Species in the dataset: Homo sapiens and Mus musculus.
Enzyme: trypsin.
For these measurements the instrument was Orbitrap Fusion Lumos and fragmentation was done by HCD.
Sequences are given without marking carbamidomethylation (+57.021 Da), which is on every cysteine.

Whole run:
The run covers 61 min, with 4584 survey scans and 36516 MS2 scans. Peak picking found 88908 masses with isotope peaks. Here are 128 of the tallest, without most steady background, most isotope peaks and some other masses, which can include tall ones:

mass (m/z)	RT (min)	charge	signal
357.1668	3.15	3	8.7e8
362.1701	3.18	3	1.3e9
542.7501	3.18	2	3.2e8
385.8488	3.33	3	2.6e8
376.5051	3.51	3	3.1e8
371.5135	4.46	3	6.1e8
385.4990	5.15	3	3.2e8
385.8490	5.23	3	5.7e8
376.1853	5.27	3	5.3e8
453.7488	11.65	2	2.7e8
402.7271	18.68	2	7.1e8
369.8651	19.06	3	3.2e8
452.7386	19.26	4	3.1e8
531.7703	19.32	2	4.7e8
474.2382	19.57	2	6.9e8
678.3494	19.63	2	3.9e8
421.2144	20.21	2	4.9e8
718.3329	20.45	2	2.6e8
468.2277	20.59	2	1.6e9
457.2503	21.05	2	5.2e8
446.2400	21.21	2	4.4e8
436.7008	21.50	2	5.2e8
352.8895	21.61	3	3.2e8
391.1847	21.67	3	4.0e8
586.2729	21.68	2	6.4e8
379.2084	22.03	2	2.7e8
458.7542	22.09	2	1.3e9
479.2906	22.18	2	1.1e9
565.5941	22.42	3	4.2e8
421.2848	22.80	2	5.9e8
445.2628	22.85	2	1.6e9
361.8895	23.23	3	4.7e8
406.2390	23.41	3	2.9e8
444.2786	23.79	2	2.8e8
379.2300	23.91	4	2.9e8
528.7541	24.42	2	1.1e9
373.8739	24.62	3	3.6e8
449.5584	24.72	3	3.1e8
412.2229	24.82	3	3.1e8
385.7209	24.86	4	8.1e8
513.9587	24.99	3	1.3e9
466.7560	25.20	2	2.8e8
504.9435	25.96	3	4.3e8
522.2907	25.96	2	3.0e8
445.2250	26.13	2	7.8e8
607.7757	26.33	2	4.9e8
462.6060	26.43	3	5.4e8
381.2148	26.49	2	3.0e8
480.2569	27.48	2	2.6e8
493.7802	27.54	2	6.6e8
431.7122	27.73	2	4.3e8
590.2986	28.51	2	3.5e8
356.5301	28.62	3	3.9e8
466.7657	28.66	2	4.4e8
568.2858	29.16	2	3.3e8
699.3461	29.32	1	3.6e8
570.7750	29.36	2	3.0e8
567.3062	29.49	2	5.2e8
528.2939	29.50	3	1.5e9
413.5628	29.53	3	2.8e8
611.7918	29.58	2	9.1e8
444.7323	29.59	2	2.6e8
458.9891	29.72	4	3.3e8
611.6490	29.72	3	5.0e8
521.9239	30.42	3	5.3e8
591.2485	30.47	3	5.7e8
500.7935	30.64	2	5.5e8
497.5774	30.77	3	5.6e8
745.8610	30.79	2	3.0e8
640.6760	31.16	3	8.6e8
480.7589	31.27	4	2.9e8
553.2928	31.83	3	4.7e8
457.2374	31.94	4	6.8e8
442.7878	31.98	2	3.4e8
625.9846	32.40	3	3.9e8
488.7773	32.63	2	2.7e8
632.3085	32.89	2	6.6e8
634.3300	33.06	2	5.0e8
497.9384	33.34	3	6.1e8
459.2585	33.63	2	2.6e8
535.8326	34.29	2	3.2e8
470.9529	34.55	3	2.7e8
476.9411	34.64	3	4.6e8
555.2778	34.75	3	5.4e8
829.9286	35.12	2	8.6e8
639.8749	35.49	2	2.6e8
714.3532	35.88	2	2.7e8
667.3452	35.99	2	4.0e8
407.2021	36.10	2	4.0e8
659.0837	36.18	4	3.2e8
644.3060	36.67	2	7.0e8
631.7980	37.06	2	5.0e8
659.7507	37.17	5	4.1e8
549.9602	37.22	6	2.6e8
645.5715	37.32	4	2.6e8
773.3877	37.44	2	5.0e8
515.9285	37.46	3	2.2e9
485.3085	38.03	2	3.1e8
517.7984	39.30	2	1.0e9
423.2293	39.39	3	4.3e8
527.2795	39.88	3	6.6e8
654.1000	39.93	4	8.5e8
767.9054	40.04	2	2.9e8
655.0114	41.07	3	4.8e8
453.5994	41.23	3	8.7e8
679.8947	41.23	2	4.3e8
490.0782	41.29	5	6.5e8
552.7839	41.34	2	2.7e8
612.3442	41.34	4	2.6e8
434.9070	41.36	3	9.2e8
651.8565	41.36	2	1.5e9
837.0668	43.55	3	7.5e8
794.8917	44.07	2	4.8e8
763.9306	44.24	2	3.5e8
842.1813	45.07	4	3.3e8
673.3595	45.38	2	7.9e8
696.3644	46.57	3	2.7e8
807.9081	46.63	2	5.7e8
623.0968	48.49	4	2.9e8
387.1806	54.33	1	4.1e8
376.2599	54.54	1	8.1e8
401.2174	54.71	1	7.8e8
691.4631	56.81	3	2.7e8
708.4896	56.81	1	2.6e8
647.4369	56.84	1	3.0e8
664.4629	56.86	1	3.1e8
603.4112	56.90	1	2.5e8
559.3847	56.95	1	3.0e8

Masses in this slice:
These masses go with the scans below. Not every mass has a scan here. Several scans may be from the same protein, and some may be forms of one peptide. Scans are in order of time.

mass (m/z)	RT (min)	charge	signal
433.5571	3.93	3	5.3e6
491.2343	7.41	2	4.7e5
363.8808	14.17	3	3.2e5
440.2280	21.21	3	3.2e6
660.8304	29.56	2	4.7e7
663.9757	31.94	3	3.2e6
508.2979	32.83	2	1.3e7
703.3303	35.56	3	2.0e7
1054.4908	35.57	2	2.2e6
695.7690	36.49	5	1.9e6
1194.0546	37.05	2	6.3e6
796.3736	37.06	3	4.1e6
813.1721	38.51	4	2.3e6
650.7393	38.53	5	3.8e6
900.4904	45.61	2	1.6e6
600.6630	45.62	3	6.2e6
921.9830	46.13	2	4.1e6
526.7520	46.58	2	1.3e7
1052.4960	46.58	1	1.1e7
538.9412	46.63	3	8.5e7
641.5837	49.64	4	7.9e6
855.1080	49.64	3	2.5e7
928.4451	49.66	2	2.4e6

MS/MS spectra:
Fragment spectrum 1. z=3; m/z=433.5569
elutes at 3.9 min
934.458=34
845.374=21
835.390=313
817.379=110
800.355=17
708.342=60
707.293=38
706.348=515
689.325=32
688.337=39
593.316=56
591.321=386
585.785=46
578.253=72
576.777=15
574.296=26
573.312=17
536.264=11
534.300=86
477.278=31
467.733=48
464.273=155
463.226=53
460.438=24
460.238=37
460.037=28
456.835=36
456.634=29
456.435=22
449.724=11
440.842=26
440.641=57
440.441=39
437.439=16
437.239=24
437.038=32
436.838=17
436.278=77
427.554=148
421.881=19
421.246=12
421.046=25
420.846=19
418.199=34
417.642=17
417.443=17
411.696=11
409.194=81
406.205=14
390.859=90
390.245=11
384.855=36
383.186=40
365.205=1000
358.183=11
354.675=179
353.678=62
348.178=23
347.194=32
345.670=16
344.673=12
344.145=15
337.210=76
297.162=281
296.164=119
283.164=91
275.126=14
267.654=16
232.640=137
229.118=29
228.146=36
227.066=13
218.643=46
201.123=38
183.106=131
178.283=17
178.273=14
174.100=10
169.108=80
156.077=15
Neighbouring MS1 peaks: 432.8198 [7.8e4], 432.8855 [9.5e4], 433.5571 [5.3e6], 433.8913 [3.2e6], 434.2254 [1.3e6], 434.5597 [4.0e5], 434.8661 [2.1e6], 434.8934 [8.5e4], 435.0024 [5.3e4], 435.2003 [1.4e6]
Putative IDs:
  RAHVEDGGSRSK (99%)
Peak labels: b_3 365.205, y_7 706.348, y_6 591.321, y_8 835.390, b_5^2 297.162, b_6^2 354.675, b_4 464.273, p-H2O^3 427.554, b_4^2 232.640, b_3^2 183.106, y_6^2 296.164, y_8-H2O 817.379, y_5 534.300, y_8-H2O^2 409.194, a_4 436.278, a_3 337.210, y_7^2 353.678, b_6 708.342, b_5 593.316, y_9^2 467.733, b_7^2 383.186, y_7-H2O 688.337, internal-VE-CO 201.123, b_2 228.146, y_9 934.458, y_8^2 418.199, b_3-H2O 347.194, y_7-NH3 689.325, y_4 477.278, internal-VE 229.118, y_6-NH3 574.296, b_3-NH3 348.178, y_6-H2O 573.312, b_6-H2O^2 345.670, y_5^2 267.654, internal-VED 344.145, b_11^2 576.777, y_7-H2O^2 344.673, internal-GGSR 358.183, y_10^2 536.264, y_3 390.245, b_8^2 411.696, b_3-H2O^2 174.100

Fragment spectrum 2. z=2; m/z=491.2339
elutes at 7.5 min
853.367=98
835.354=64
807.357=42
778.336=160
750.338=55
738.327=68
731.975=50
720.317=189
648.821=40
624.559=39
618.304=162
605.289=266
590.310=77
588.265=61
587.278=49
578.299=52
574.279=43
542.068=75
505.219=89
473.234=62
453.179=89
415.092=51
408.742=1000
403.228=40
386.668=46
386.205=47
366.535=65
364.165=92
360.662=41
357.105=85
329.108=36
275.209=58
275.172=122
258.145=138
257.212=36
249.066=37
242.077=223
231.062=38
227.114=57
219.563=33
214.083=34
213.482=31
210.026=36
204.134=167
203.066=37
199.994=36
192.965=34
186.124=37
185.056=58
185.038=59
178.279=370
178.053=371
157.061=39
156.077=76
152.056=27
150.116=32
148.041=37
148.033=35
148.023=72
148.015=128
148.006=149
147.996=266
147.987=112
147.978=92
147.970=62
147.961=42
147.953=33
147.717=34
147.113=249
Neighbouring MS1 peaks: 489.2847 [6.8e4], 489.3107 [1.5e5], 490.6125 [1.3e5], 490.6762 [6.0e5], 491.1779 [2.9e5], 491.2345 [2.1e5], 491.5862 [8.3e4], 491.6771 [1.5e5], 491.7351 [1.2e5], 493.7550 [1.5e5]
Putative IDs:
  SRCTICGK (99%)
Peak labels: y_1 147.113, y_6-H2O 720.317, y_2 204.134, b_5 618.304, b_6 778.336, y_3 364.165, b_4 505.219, a_5 590.310, y_6 738.327, b_7 835.354, b_2-NH3 227.114, a_6 750.338, y_5 578.299, a_7 807.357, y_6-H2O^2 360.662, y_2-H2O 186.124

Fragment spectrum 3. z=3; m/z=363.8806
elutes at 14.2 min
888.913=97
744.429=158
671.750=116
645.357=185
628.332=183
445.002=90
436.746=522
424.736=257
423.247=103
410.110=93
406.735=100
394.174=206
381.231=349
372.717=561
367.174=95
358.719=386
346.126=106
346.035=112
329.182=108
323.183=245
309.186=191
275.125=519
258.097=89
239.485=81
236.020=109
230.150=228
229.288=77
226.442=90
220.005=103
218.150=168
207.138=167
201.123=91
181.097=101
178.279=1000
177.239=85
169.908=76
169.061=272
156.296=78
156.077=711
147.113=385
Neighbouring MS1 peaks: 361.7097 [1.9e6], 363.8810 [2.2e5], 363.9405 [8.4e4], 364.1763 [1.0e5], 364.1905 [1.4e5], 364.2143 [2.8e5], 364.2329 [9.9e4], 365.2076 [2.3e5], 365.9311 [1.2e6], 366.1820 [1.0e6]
Putative IDs:
  RRGGFAVQAK (90%)
Peak labels: b_7^2 372.717, b_8^2 436.746, y_1 147.113, b_6^2 323.183, b_6 645.357, b_6-NH3 628.332, y_2 218.150, b_7 744.429, y_3-NH3 329.182, y_2-NH3 201.123

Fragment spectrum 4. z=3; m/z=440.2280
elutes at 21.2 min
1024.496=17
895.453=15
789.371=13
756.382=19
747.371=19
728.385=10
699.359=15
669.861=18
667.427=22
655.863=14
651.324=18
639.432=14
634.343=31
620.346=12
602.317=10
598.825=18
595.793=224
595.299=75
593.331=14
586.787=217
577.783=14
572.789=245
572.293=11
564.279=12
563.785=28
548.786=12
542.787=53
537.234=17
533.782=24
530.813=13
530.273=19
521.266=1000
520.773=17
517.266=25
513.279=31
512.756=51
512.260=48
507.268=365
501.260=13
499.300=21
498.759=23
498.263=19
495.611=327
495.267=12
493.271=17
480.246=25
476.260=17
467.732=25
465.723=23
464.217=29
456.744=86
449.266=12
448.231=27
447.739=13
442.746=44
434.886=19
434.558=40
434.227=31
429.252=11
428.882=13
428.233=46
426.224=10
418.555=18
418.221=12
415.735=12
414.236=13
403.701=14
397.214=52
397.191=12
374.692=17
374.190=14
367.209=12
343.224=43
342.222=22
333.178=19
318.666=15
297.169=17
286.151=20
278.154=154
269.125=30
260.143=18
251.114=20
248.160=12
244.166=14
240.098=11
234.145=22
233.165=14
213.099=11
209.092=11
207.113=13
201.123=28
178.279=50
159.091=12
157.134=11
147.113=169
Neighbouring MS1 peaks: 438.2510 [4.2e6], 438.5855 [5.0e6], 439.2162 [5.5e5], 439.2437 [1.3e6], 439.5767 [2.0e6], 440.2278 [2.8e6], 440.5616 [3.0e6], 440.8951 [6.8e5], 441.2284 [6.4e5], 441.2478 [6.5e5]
Putative IDs:
  ERVQWRGEMK (99%)
Peak labels: b_8^2 521.266, b_9^2 586.787, y_1 147.113, y_2 278.154, b_7^2 456.744, y_9^3 397.214, b_8-NH3^2 512.756, b_8-H2O^2 512.260, b_6^2 428.233, p-H2O^3 M+1 434.558, b_4 513.279, p-H2O^3 434.227, b_2-NH3 269.125, y_4 464.217, b_7-NH3^2 448.231, y_8^2 517.266, y_7^2 467.732, b_2 286.151, y_2-H2O 260.143, b_8-NH3 1024.496, b_7-NH3 895.453, b_5 699.359, b_9-H2O^2 577.783, y_6^2 403.701, y_6-NH3 789.371, b_7-H2O^2 447.739, imm W 159.091, b_3-H2O 367.209, b_4-H2O 495.267

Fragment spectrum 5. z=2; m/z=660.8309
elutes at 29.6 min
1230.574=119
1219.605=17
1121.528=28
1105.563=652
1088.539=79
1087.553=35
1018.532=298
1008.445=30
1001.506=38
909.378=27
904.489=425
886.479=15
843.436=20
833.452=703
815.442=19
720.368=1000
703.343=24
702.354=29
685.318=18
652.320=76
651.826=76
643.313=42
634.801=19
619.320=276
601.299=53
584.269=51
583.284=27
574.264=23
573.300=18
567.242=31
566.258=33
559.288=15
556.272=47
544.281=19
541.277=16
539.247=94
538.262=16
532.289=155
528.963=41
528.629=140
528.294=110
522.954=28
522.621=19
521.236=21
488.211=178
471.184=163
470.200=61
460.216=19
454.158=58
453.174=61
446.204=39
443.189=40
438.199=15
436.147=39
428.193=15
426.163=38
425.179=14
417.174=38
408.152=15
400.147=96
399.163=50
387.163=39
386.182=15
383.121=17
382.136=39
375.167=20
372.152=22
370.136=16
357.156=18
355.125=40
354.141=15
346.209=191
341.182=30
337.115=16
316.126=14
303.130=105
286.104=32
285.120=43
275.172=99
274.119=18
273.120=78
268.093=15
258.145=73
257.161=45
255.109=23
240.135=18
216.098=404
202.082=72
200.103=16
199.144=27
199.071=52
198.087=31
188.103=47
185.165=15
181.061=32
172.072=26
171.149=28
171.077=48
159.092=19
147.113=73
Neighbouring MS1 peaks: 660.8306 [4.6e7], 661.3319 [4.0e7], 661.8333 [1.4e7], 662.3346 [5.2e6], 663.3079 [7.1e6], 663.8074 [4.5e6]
Putative IDs:
  TNSNAITSWAQK (99%)
Peak labels: y_6 720.368, y_7 833.452, y_10 1105.563, y_8 904.489, b_2 216.098, y_9 1018.532, y_5 619.320, y_3 346.209, b_5 488.211, b_5-NH3 471.184, y_4 532.289, b_3 303.130, y_2 275.172, b_4-NH3 400.147, y_10-NH3 1088.539, internal-SNA 273.120, p-H2O^2 651.826, p-NH3^2 652.320, y_2-NH3 258.145, y_1 147.113, internal-NS 202.082, b_5-H2O 470.200, b_6 601.299, b_2-NH3 199.071, b_6-NH3 584.269, b_4-H2O 399.163, a_2 188.103, y_2-H2O 257.161, b_3-H2O 285.120, internal-TSWA 446.204, internal-NSNA 387.163, y_9-NH3 1001.506, b_4 417.174, y_10-H2O 1087.553, b_3-NH3 286.104, b_2-H2O 198.087, b_6-H2O 583.284, y_6-NH3 703.343, internal-SNA-H2O 255.109, internal-TSW 375.167, y_10-H2O^2 544.281, imm W 159.092, y_7-H2O 815.442, a_5 460.216, internal-SW 274.119, b_7-NH3 685.318, internal-TSW-H2O 357.156, a_6 573.300, y_11 1219.605, internal-AQ 200.103, internal-WAQ 386.182, y_8-H2O 886.479, internal-NSN 316.126

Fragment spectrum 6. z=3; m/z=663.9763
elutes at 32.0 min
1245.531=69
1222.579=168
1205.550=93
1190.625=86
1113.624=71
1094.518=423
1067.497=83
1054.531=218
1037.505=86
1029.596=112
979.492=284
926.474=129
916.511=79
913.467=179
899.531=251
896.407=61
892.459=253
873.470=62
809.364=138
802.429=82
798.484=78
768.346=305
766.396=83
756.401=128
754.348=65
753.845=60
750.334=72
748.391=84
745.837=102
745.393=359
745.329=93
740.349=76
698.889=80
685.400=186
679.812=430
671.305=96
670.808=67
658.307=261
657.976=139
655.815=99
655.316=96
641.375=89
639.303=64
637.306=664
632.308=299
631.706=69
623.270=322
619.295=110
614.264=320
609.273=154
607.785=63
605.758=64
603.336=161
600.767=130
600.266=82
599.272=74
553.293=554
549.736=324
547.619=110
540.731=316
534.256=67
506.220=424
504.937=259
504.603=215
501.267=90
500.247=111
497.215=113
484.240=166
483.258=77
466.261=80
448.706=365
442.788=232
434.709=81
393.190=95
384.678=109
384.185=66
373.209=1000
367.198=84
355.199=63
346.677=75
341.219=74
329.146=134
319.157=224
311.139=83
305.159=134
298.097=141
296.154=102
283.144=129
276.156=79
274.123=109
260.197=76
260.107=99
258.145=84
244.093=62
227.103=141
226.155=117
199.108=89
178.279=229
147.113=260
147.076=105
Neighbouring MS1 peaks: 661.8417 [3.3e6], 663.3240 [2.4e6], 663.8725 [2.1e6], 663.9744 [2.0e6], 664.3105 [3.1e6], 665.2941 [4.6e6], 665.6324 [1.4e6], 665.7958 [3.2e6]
Putative IDs:
  EVRDHMQDSFLMQPEK (99%)
Peak labels: y_3 373.209, b_5 637.306, b_11^2 679.812, b_8^2 506.220, y_9 1094.518, b_7^2 448.706, y_6 745.393, b_9^2 549.736, b_10^2 623.270, b_10-H2O^2 614.264, b_9-H2O^2 540.731, b_6 768.346, y_5 632.308, y_8 979.492, p-NH3^3 658.307, y_1 147.113, y_7 892.459, b_5^2 319.157, y_10 1222.579, y_4-NH3 484.240, internal-PE 227.103, p-H2O^3 657.976, b_13^2 809.364, b_8-H2O^2 497.215, b_4 500.247, b_5-H2O 619.295, b_6^2 384.678, y_12^2 745.837, internal-MQ 260.107, b_11-NH3^2 671.305, y_10-NH3 1205.550, b_12^2 745.329, y_4 501.267, internal-PE-CO 199.108, y_2-H2O 258.145, y_2 276.156, y_4-H2O 483.258, a_6 740.349, b_6-H2O 750.334, b_10 1245.531, b_11-H2O^2 670.808, y_3-H2O 355.199, internal-QD 244.093, b_7 896.407

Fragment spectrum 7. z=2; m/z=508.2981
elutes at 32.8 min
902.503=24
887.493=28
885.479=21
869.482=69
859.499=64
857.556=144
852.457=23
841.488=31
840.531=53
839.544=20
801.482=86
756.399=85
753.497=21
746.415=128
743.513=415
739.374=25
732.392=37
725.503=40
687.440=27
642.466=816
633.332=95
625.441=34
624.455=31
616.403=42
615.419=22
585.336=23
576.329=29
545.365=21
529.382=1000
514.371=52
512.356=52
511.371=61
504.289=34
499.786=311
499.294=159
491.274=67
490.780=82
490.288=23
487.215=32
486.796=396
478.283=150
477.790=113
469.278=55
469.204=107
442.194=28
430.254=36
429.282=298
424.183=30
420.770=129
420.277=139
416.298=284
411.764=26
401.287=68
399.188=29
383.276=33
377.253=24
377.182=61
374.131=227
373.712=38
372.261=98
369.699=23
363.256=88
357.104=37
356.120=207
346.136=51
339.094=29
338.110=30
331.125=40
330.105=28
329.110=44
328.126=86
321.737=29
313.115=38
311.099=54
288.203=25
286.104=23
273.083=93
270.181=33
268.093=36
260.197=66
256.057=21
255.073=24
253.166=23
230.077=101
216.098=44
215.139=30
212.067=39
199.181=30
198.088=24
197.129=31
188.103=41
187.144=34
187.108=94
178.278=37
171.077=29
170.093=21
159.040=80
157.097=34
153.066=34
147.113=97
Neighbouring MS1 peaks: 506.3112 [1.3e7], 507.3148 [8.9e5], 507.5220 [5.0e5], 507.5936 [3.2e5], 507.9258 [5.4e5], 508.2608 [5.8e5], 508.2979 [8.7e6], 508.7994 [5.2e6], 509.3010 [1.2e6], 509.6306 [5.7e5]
Putative IDs:
  [Carbamyl]-DNTIIRLK (90%)
Peak labels: y_4 529.382, y_5 642.466, y_6 743.513, p-NH3^2 499.786, y_7^2 429.282, y_3 416.298, b_3 374.131, b_3-H2O 356.120, p-H2O^2 499.294, y_7 857.556, y_7-H2O^2 420.277, y_7-NH3^2 420.770, b_4-H2O 469.204, y_6^2 372.261, y_1 147.113, b_2 273.083, y_6-H2O^2 363.256, b_6 756.399, b_1 159.040, b_7 869.482, y_2 260.197, y_4-H2O 511.371, y_7-NH3 840.531, y_4-NH3 512.356, a_3 346.136, internal-NT 216.098, internal-NT-CO 188.103, y_6-H2O 725.503, b_3-NH3 357.104, internal-TI-CO 187.144, y_5-NH3 625.441, internal-IIR 383.276, b_4 487.215, internal-TI-H2O 197.129, a_7 841.488, internal-TI 215.139, y_5^2 321.737, b_6-NH3 739.374, internal-NT-H2O 198.088, b_2-H2O 255.073, b_6-H2O^2 369.699, b_7-NH3 852.457, b_2-NH3 256.057, y_7-H2O 839.544

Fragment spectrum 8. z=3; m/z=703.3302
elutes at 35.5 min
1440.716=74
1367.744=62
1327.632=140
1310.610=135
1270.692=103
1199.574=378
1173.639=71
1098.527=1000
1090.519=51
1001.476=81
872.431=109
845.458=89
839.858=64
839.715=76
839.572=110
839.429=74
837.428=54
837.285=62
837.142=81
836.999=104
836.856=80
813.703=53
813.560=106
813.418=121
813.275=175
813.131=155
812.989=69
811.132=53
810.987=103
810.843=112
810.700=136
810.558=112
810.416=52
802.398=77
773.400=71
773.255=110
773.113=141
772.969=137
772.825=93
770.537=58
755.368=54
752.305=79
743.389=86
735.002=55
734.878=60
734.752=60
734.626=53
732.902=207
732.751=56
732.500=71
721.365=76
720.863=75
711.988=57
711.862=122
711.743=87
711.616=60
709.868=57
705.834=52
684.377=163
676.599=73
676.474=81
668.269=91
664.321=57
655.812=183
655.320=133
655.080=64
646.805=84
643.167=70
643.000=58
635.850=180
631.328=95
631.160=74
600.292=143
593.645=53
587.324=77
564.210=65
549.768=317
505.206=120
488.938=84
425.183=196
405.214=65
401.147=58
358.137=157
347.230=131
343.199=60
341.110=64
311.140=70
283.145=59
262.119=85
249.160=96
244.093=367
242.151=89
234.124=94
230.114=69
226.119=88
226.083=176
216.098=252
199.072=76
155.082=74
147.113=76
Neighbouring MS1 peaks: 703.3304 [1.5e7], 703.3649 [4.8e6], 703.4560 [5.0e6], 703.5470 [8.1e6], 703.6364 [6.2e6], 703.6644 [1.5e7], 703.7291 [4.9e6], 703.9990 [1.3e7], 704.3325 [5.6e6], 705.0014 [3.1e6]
Putative IDs:
  NENFYIQTPEECHVSLK (99%)
Peak labels: y_9 1098.527, y_10 1199.574, b_2 244.093, y_9^2 549.768, a_2 216.098, internal-NFY 425.183, y_11-NH3^2 655.812, b_2-H2O 226.083, b_3 358.137, y_10^2 600.292, y_11 1327.632, y_11-NH3 1310.610, y_11-H2O^2 655.320, y_3 347.230, y_12-H2O^2 711.862, b_4 505.206, y_7 872.431, internal-NF-CO 234.124, b_5 668.269, internal-IQ 242.151, y_6 743.389, internal-NF 262.119, y_8 1001.476, internal-PEECHV 752.305, y_13^2 802.398, y_12^2 M+1 721.365, y_1 147.113, y_12^2 720.863, y_12 1440.716, internal-FY 311.140, internal-QT 230.114, internal-YIQ 405.214, b_3-NH3 341.110, internal-IQT 343.199, internal-FY-CO 283.145, y_11^2 664.321

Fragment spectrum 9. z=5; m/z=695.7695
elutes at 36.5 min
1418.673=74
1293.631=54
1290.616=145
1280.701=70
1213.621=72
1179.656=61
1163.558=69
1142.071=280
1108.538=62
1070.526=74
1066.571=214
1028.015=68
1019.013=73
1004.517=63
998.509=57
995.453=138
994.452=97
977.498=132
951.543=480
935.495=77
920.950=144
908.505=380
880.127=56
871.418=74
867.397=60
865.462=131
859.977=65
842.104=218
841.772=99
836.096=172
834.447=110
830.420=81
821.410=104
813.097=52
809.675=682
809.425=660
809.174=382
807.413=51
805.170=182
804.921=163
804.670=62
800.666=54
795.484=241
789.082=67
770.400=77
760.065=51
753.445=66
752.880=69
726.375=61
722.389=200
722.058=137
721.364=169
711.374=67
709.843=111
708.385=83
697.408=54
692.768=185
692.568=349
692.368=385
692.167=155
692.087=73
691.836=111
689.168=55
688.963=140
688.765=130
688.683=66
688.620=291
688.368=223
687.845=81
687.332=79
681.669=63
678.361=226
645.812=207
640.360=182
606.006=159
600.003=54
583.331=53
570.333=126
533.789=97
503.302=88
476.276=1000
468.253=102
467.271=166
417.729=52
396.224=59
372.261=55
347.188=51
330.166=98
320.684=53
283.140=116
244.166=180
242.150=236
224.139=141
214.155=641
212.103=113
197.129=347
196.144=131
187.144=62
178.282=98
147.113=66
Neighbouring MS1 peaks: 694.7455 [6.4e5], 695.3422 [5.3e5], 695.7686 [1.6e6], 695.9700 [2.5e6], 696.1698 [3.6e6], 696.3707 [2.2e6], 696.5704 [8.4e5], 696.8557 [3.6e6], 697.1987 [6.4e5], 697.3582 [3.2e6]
Putative IDs:
  QLPERNLTSASNPNHPPEVLTLDPTLHMKPK (99%)
Peak labels: y_8^2 476.276, a_2 214.155, y_8 951.543, p-NH3^5 692.368, y_16^2 908.505, p-NH3^5 M+1 692.568, b_2 242.150, b_23^3 842.104, y_9 1066.571, y_19^3 M+1 722.389, p-NH3^5 M+2 692.768, y_5 640.360, y_2 244.166, b_6-NH3 721.364, y_8-H2O^2 467.271, y_16^3 606.006, p-H2O^5 692.167, b_2-H2O 224.139, y_19^3 722.058, internal-NP 212.103, b_7-NH3 834.447, b_15-H2O^2 821.410, y_23^3 841.772, internal-TLD 330.166, y_9^2 533.789, y_4 503.302, internal-PTLHMK 708.385, b_15^2 830.420, b_8-NH3 935.495, y_11 1280.701, b_14-H2O^2 752.880, y_21^3 789.082, internal-PERNLT 711.374, y_1 147.113, y_6 753.445, y_15^2 859.977, y_10 1179.656, y_3 372.261, y_5^2 320.684, b_7-NH3^2 417.729

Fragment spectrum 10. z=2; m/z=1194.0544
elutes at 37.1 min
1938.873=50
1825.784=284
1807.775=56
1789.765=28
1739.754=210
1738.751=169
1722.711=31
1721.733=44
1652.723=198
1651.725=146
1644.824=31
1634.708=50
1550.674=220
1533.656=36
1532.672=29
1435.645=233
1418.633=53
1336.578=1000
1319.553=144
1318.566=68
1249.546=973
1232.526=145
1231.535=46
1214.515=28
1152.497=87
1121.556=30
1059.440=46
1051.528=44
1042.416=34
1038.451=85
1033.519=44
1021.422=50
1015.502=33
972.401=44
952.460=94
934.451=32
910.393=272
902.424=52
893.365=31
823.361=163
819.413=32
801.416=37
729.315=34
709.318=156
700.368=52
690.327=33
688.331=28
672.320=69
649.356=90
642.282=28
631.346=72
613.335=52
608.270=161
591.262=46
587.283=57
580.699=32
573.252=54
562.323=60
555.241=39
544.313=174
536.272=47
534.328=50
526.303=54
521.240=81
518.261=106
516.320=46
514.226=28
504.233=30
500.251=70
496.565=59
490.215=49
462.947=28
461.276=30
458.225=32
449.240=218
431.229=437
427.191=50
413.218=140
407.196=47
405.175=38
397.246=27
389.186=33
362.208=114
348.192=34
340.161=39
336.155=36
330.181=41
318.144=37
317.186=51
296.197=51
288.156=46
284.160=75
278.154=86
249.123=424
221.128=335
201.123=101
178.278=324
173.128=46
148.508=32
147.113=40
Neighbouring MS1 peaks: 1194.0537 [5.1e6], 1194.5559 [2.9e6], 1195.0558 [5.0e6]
Putative IDs:
  TFISLSSTDVSPNQSNTSNEMK (99%)
Peak labels: y_12 1336.578, y_11 1249.546, b_4-H2O 431.229, b_2 249.123, a_2 221.128, y_17 1825.784, y_8 910.393, y_13 1435.645, y_14 1550.674, b_4 449.240, y_16 M+1 1739.754, y_15 M+1 1652.723, b_5-H2O 544.313, y_16 1738.751, y_7 823.361, y_5 608.270, y_6 709.318, y_15 1651.725, y_11-NH3 1232.526, y_12-NH3 1319.553, b_3 362.208, internal-IS 201.123, b_9 952.460, b_6 649.356, y_10 1152.497, y_2 278.154, y_9 1038.451, y_4 521.240, internal-VSP 284.160, b_6-H2O 631.346, y_12-H2O 1318.566, b_5 562.323, y_17-H2O 1807.775, y_13-NH3 1418.633, y_18 1938.873, internal-SPNQ 427.191, y_15-NH3 1634.708, a_5 534.328, y_9-NH3 1021.422, y_3 407.196, internal-SLS 288.156, y_11-H2O 1231.535, internal-IS-CO 173.128, b_10-H2O 1033.519, y_16-NH3 1721.733, b_10 1051.528, internal-FIS-H2O 330.181, y_1 147.113, internal-PNQ 340.161, y_14-NH3 1533.656, internal-FIS 348.192, y_3-H2O 389.186, b_9-H2O 934.451, y_8-NH3 893.365, internal-FISL 461.276, y_14-H2O 1532.672, internal-PNQSNT 642.282

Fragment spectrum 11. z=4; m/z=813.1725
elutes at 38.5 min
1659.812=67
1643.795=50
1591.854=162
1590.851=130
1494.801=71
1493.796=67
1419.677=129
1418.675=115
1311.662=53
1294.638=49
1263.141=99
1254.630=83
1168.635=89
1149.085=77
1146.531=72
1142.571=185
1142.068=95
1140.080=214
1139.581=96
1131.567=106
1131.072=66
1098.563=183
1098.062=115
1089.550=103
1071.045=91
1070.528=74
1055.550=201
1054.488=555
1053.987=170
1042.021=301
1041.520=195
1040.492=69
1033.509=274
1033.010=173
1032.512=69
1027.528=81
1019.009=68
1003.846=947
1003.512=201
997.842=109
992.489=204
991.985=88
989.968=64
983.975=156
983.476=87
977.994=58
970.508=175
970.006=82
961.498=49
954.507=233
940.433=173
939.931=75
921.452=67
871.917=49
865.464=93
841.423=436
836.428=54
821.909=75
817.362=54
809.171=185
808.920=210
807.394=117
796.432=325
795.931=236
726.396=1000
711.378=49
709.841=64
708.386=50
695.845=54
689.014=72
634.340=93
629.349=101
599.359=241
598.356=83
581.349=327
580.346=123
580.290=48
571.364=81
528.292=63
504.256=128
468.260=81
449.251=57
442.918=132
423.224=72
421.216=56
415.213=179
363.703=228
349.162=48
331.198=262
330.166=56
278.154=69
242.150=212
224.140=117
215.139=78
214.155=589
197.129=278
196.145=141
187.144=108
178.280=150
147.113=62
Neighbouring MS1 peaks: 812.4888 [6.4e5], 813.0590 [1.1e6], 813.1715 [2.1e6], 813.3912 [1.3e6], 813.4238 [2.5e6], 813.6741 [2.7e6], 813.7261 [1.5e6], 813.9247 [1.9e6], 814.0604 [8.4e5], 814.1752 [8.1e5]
Relative to scan 9, this peptide measures about 225.15 Da lighter. Recurring here: that scan's b_2 and y_1. Shifted by that mass, divided by the ion's charge: that scan's y_4 to 278.154 (y_2 here), y_5 to 415.213 (y_3 here), y_6 to 528.292 (y_4 here), y_8 to 726.396 (y_6 here), y_8^2 to 363.703 (y_6^2 here).
Putative IDs:
  QLPERNLTSASNPNHPPEVLTLDPTLHMK (99%)
Peak labels: y_6 726.396, a_2 214.155, y_7 841.423, y_14^2 M+1 796.432, b_19^2 M+1 1042.021, internal-LT-H2O 197.129, b_19-NH3^2 M+1 1033.509, y_14^2 795.931, y_8 954.507, y_6^2 363.703, b_21-NH3^2 1140.080, b_2 242.150, p-NH3^4 808.920, b_18^2 M+1 992.489, y_9 1055.550, y_27^3 1003.512, b_19^2 1041.520, p-NH3^4 M+1 809.171, b_20^2 M+1 1098.563, y_3 415.213, y_17^2 M+1 970.508, b_19-NH3^2 1033.010, y_14 M+1 1591.854, b_18-NH3^2 M+1 983.975, y_14 1590.851, b_2-H2O 224.140, b_20^2 1098.062, internal-LT-CO 187.144, b_20-NH3^2 1089.550, y_5 629.349, b_21-H2O^2 1139.581, y_10 1168.635, b_18^2 991.985, b_18-NH3^2 983.476, y_17^2 970.006, internal-LT 215.139, b_15-NH3^2 821.909, internal-PPEV 423.224, y_13 M+1 1494.801, b_19-H2O^2 1032.512, y_2 278.154, b_15 1659.812, y_13 1493.796, y_4 528.292, y_1 147.113, internal-PTLH 449.251, y_7^2 421.216, internal-TLD 330.166, b_12 1311.662, y_6-H2O 708.386, internal-PERNLT 711.378, y_17-NH3^2 961.498, b_12-NH3 1294.638, internal-PTLHM 580.290, internal-PNH 349.162

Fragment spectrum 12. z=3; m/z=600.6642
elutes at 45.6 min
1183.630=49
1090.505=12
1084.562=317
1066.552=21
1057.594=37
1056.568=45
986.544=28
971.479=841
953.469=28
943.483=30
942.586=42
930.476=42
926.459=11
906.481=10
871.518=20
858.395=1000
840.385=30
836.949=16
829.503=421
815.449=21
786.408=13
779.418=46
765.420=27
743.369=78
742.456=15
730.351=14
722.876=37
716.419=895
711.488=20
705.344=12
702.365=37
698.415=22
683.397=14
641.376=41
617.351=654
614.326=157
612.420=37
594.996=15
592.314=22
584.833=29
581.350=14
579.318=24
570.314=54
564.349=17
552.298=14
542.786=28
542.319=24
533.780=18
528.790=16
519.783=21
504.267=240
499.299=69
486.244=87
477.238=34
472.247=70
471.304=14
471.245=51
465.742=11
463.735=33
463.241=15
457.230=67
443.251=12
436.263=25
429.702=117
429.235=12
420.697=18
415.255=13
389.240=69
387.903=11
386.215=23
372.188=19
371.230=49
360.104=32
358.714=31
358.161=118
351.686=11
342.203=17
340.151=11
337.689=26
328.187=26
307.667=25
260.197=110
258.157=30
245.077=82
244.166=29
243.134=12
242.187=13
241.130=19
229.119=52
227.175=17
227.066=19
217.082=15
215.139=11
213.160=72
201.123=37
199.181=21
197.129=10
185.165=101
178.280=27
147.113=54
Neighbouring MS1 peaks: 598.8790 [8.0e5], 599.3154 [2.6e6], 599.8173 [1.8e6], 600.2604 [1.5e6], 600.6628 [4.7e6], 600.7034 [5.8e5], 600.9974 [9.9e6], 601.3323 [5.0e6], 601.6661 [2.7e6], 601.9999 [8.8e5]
Putative IDs:
  TRQLDEDLLVLDELK (99%)
Peak labels: b_7 858.395, y_6 716.419, b_8 971.479, y_5 617.351, y_7 829.503, b_9 1084.562, y_4 504.267, b_5 614.326, internal-LDE 358.161, b_7^2 429.702, y_2 260.197, internal-LV-CO 185.165, b_8^2 486.244, internal-DE 245.077, b_6 743.369, internal-LV 213.160, b_4 499.299, y_3 389.240, internal-VLDE 457.230, y_1 147.113, internal-LD 229.119, internal-EDLL 471.245, y_3-H2O 371.230, b_10 1183.630, a_9 1056.568, y_8 942.586, internal-LD-CO 201.123, b_8-H2O^2 477.238, internal-DED 360.104, y_6^2 358.714, b_2 258.157, b_7-H2O 840.385, a_8 943.483, y_10-H2O^2 584.833, b_9^2 542.786, b_8-H2O 953.469, internal-VLD 328.187, b_5^2 307.667, b_3 386.215, y_6-H2O 698.415, internal-LL-CO 199.181, b_9-H2O 1066.552, b_6^2 372.188, b_2-NH3 241.130, internal-DE-H2O 227.066, b_9-H2O^2 533.780, b_7-H2O^2 420.697, internal-LL 227.175, internal-DLL 342.203, internal-DE-CO 217.082, a_4 471.304, y_7^2 415.255, y_2-H2O 242.187, internal-EL 243.134, internal-EL-CO 215.139, internal-LDE-H2O 340.151

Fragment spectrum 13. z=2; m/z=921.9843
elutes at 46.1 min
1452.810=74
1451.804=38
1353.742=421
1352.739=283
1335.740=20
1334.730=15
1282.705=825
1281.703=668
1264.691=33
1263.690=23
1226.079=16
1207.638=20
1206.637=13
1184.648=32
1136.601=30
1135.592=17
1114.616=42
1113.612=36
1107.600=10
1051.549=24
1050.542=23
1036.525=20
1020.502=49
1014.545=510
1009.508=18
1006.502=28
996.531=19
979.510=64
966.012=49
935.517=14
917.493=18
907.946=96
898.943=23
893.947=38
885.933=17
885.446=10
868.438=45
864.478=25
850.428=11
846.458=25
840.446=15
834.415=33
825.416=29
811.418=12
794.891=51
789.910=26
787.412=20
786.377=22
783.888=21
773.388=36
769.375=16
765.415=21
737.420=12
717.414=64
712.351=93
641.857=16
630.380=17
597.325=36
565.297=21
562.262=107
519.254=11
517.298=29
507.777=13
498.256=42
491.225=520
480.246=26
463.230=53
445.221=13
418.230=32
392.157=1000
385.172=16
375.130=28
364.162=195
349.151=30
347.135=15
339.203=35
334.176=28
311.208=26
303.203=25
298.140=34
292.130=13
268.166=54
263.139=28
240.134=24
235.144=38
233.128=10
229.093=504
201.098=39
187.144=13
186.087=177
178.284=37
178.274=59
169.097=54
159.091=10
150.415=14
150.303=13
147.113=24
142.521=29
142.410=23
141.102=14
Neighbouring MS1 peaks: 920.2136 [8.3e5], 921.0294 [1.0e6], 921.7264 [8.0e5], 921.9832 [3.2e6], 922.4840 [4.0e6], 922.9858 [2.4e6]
Putative IDs:
  [Carbamyl]-GQYVAPAVPAESLVDGVK (90%)
Peak labels: b_3 392.157, y_13 M+1 1282.705, y_13 1281.703, b_4 491.225, y_10 1014.545, b_2 229.093, y_14 M+1 1353.742, y_14 1352.739, a_3 364.162, b_5 562.262, y_7 717.414, internal-AP 169.097, internal-VAP 268.166, a_4 463.230, y_11 M+1 1114.616, internal-PAESL 498.256, a_2 201.098, internal-YV-CO 235.144, y_15 1451.804, y_11 1113.612, internal-PAESLV 597.325, internal-VAPA 339.203, internal-PAE 298.140, y_13-H2O M+1 1264.691, y_12 1184.648, y_4 418.230, y_5 517.298, internal-YVA 334.176, b_3-NH3 375.130, internal-YV 263.139, y_8 846.458, y_3 303.203, internal-APA 240.134, y_1 147.113, y_13-H2O 1263.690, internal-PAVPAE 565.297, y_14-H2O M+1 1335.740, y_10-H2O 996.531, y_9 917.493, y_6 630.380, internal-PAES 385.172, y_14-H2O 1334.730, internal-AP-CO 141.102, internal-QY 292.130, y_10^2 507.777

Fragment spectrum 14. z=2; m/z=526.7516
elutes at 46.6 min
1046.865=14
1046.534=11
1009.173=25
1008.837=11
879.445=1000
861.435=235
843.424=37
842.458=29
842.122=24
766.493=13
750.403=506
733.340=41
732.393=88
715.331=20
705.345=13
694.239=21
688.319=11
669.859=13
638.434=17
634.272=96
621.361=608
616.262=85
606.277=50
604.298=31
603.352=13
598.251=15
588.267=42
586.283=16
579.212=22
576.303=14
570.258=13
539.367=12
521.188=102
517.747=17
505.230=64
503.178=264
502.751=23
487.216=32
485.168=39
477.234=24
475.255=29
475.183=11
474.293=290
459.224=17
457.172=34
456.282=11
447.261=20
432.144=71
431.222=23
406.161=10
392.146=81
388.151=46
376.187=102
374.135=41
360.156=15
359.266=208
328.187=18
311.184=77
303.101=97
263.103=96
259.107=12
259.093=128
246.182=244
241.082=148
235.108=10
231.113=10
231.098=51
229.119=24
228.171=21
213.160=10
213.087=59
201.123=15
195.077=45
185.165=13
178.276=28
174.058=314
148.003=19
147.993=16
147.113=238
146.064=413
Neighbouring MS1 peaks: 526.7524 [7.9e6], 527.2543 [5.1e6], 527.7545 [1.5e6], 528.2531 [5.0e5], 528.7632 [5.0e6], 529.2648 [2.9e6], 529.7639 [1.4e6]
Putative IDs:
  [Acetyl]-MEEFDLVK (99%)
Peak labels: y_7 879.445, y_5 621.361, y_6 750.403, a_1 146.064, b_1 174.058, y_4 474.293, y_2 246.182, y_1 147.113, y_7-H2O 861.435, y_3 359.266, internal-EE-H2O 241.082, internal-EE 259.093, internal-EEFD 521.188, internal-FDL 376.187, b_2 303.101, internal-FD 263.103, y_6-H2O 732.393, internal-EFD 392.146, y_5^2 311.184, b_3 432.144, internal-EFDL 505.230, internal-EE-CO 231.098, internal-EEF-H2O 388.151, internal-EFD-H2O 374.135, internal-FDLV 475.255, internal-DL 229.119, y_7-H2O^2 431.222, b_4 579.212, b_5 694.239, y_2-H2O 228.171, internal-DLV 328.187, p-H2O^2 517.747, internal-DL-CO 201.123, internal-LV-CO 185.165, y_5-H2O 603.352, y_4-H2O 456.282, internal-EEF 406.161, internal-LV 213.160, internal-FD-CO 235.108

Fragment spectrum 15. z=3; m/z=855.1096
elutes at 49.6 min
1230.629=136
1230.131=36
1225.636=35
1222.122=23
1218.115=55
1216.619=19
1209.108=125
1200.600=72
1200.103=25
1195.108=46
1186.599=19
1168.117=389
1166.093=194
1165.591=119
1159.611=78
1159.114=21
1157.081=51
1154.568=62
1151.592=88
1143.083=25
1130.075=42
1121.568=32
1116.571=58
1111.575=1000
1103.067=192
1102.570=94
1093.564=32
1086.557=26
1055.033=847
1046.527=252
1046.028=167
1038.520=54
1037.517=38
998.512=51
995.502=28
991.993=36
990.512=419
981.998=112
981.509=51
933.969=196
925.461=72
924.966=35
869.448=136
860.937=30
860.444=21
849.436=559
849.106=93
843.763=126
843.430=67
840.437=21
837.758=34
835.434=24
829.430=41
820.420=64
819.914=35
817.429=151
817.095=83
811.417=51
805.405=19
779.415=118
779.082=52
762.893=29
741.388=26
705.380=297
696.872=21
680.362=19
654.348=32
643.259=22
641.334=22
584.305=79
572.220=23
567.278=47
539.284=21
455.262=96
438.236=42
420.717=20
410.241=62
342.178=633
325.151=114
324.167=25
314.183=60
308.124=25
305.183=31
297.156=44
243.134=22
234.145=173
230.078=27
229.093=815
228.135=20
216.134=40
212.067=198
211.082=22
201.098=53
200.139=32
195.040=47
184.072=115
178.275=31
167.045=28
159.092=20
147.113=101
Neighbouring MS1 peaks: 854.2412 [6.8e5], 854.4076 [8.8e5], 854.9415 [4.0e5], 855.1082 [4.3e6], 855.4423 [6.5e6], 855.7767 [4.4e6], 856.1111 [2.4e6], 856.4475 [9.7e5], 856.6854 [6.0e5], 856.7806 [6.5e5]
Putative IDs:
  NNLLEIEVNDLRERFSAASSASK (99%)
Peak labels: y_20^2 1111.575, y_19^2 1055.033, b_2 229.093, b_3 342.178, p-NH3^3 849.436, y_18^2 990.512, y_21^2 1168.117, y_13^2 705.380, y_19-NH3^2 1046.527, b_2-NH3 212.067, y_17^2 933.969, b_21^2 M+1 1166.093, y_20-NH3^2 1103.067, y_2 234.145, y_19-H2O^2 1046.028, y_22^3 M+1 817.429, y_16^2 869.448, b_22^2 1209.108, b_21^2 1165.591, y_21^3 M+1 779.415, b_3-NH3 325.151, y_18-NH3^2 981.998, y_1 147.113, b_4 455.262, y_20-H2O^2 1102.570, p-H2O^3 849.106, y_22^3 817.095, b_5 584.305, y_21-NH3^2 1159.611, b_22-NH3^2 1200.600, y_17-NH3^2 925.461, y_15^2 M+1 820.420, b_10 1154.568, a_3 314.183, a_2 201.098, y_21^3 779.082, b_21-NH3^2 1157.081, y_18-H2O^2 981.509, b_17-H2O^2 998.512, b_5-NH3 567.278, b_20^2 1130.075, b_4-NH3 438.236, y_2-H2O 216.134, y_15^2 819.914, y_17-H2O^2 924.966, internal-NL-CO 200.139, b_20-NH3^2 1121.568, y_3 305.183, y_16-NH3^2 860.937, y_14^2 762.893, internal-ND 230.078, b_19^2 1086.557, y_20^3 741.388, b_22-H2O^2 1200.103, b_3-H2O 324.167, internal-LE 243.134, b_2-H2O 211.082, y_16-H2O^2 860.444, y_13-NH3^2 696.872, y_21-H2O^2 1159.114, internal-NL 228.135, y_22-NH3^2 1216.619, b_6-NH3 680.362

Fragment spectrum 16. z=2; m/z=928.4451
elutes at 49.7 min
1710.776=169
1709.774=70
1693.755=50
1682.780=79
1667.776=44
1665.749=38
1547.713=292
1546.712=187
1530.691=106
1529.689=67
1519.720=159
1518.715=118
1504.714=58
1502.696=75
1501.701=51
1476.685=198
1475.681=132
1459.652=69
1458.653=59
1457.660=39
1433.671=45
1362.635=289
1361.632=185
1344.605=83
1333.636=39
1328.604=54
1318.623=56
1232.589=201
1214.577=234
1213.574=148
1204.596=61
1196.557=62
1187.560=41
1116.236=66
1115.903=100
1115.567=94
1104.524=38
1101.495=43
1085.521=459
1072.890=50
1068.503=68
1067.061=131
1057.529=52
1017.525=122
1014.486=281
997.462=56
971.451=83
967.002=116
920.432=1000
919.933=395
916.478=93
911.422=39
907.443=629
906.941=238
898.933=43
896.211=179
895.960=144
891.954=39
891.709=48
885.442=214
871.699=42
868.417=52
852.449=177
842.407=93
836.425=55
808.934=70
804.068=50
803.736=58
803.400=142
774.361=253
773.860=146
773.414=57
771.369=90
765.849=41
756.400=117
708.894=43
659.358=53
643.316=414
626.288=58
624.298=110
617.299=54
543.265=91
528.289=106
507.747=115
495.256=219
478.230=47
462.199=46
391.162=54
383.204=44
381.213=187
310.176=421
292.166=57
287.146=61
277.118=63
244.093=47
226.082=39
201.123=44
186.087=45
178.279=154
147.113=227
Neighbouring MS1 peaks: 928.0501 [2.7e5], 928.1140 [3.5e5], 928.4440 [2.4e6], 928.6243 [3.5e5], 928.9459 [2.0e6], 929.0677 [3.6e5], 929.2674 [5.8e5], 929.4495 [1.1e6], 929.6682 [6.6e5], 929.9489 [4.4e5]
Putative IDs:
  [Carbamyl]-SRLQDLEEAFENAYK (80%)
Peak labels: b_9 1085.521, y_2 310.176, b_5 643.316, p-NH3^2 919.933, b_13 M+1 1547.713, b_11 M+1 1362.635, b_8 1014.486, b_13^2 M+1 774.361, b_10-H2O 1214.577, y_1 147.113, y_4 495.256, b_7 885.442, b_10 1232.589, b_12 M+1 1476.685, b_13 1546.712, y_3 381.213, b_11 1361.632, a_13 M+1 1519.720, y_10 1213.574, b_13^2 773.860, b_12 1475.681, a_13 1518.715, b_6 756.400, b_8^2 507.747, y_5 624.298, b_13-NH3 M+1 1530.691, b_4 528.289, y_7 842.407, b_9^2 543.265, y_6 771.369, y_8 971.451, b_11-NH3 1344.605, b_14 1709.774, b_12-NH3 M+1 1459.652, b_9-NH3 1068.503, b_13-NH3 1529.689, internal-FE 277.118, y_10-NH3 1196.557, a_10 1204.596, b_2 287.146, b_12-NH3 1458.653, b_5-NH3 626.288, y_2-H2O 292.166, b_8-NH3 997.462, internal-FEN 391.162, y_11 1328.604, a_9 1057.529, b_7-NH3 868.417, internal-QD 244.093, y_4-NH3 478.230, internal-AFEN 462.199, internal-NA 186.087, b_3-NH3 383.204, a_11 1333.636, b_12-H2O 1457.660

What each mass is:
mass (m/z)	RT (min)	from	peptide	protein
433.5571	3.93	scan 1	RAHVEDGGSRSK	MPHOSPH9
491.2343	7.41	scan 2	SRCTICGK	ZMYM2
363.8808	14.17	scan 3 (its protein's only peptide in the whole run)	RRGGFAVQAK	BRIX1 (rests on one peptide)
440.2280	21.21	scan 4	ERVQWRGEMK	ZMYM2
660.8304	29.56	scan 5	TNSNAITSWAQK	MPHOSPH9
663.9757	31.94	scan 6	EVRDHMQDSFLMQPEK	ZMYM2
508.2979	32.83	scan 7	[Carbamyl]-DNTIIRLK	MPHOSPH9
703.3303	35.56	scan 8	NENFYIQTPEECHVSLK	MPHOSPH9
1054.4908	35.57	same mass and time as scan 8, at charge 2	NENFYIQTPEECHVSLK	MPHOSPH9
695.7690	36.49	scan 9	QLPERNLTSASNPNHPPEVLTLDPTLHMKPK	MPHOSPH9
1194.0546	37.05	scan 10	TFISLSSTDVSPNQSNTSNEMK	MPHOSPH9
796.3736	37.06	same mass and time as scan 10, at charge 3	TFISLSSTDVSPNQSNTSNEMK	MPHOSPH9
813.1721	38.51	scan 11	QLPERNLTSASNPNHPPEVLTLDPTLHMK	MPHOSPH9
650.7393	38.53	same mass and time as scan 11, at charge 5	QLPERNLTSASNPNHPPEVLTLDPTLHMK	MPHOSPH9
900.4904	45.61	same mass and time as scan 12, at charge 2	TRQLDEDLLVLDELK	ZMYM2
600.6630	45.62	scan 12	TRQLDEDLLVLDELK	ZMYM2
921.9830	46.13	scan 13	[Carbamyl]-GQYVAPAVPAESLVDGVK	MPHOSPH9
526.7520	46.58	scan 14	[Acetyl]-MEEFDLVK	MPHOSPH9
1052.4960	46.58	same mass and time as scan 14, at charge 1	[Acetyl]-MEEFDLVK	MPHOSPH9
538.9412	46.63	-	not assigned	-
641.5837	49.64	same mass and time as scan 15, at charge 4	NNLLEIEVNDLRERFSAASSASK	MPHOSPH9
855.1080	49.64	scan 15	NNLLEIEVNDLRERFSAASSASK	MPHOSPH9
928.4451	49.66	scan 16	[Carbamyl]-SRLQDLEEAFENAYK (uncertain)	MPHOSPH9, if the peptide is right

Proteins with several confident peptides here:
- Scans 1, 5, 7, 8, 9, 10, 11, 13, 14 and 15: 10 peptides of M-phase phosphoprotein 9 (MPHOSPH9, Q99550). These scans cover residues 1-8, 227-261, 289-300, 308-319, 385-406, 423-453, 668-690 and 707-714 of its 1183 residues. Scan 16 may belong here too.
- Scans 2, 4, 6 and 12: 4 peptides of Zinc finger MYM-type protein 2 (ZMYM2, Q9UBW7). These scans cover residues 423-430, 514-529, 779-788 and 1085-1099 of its 1377 residues.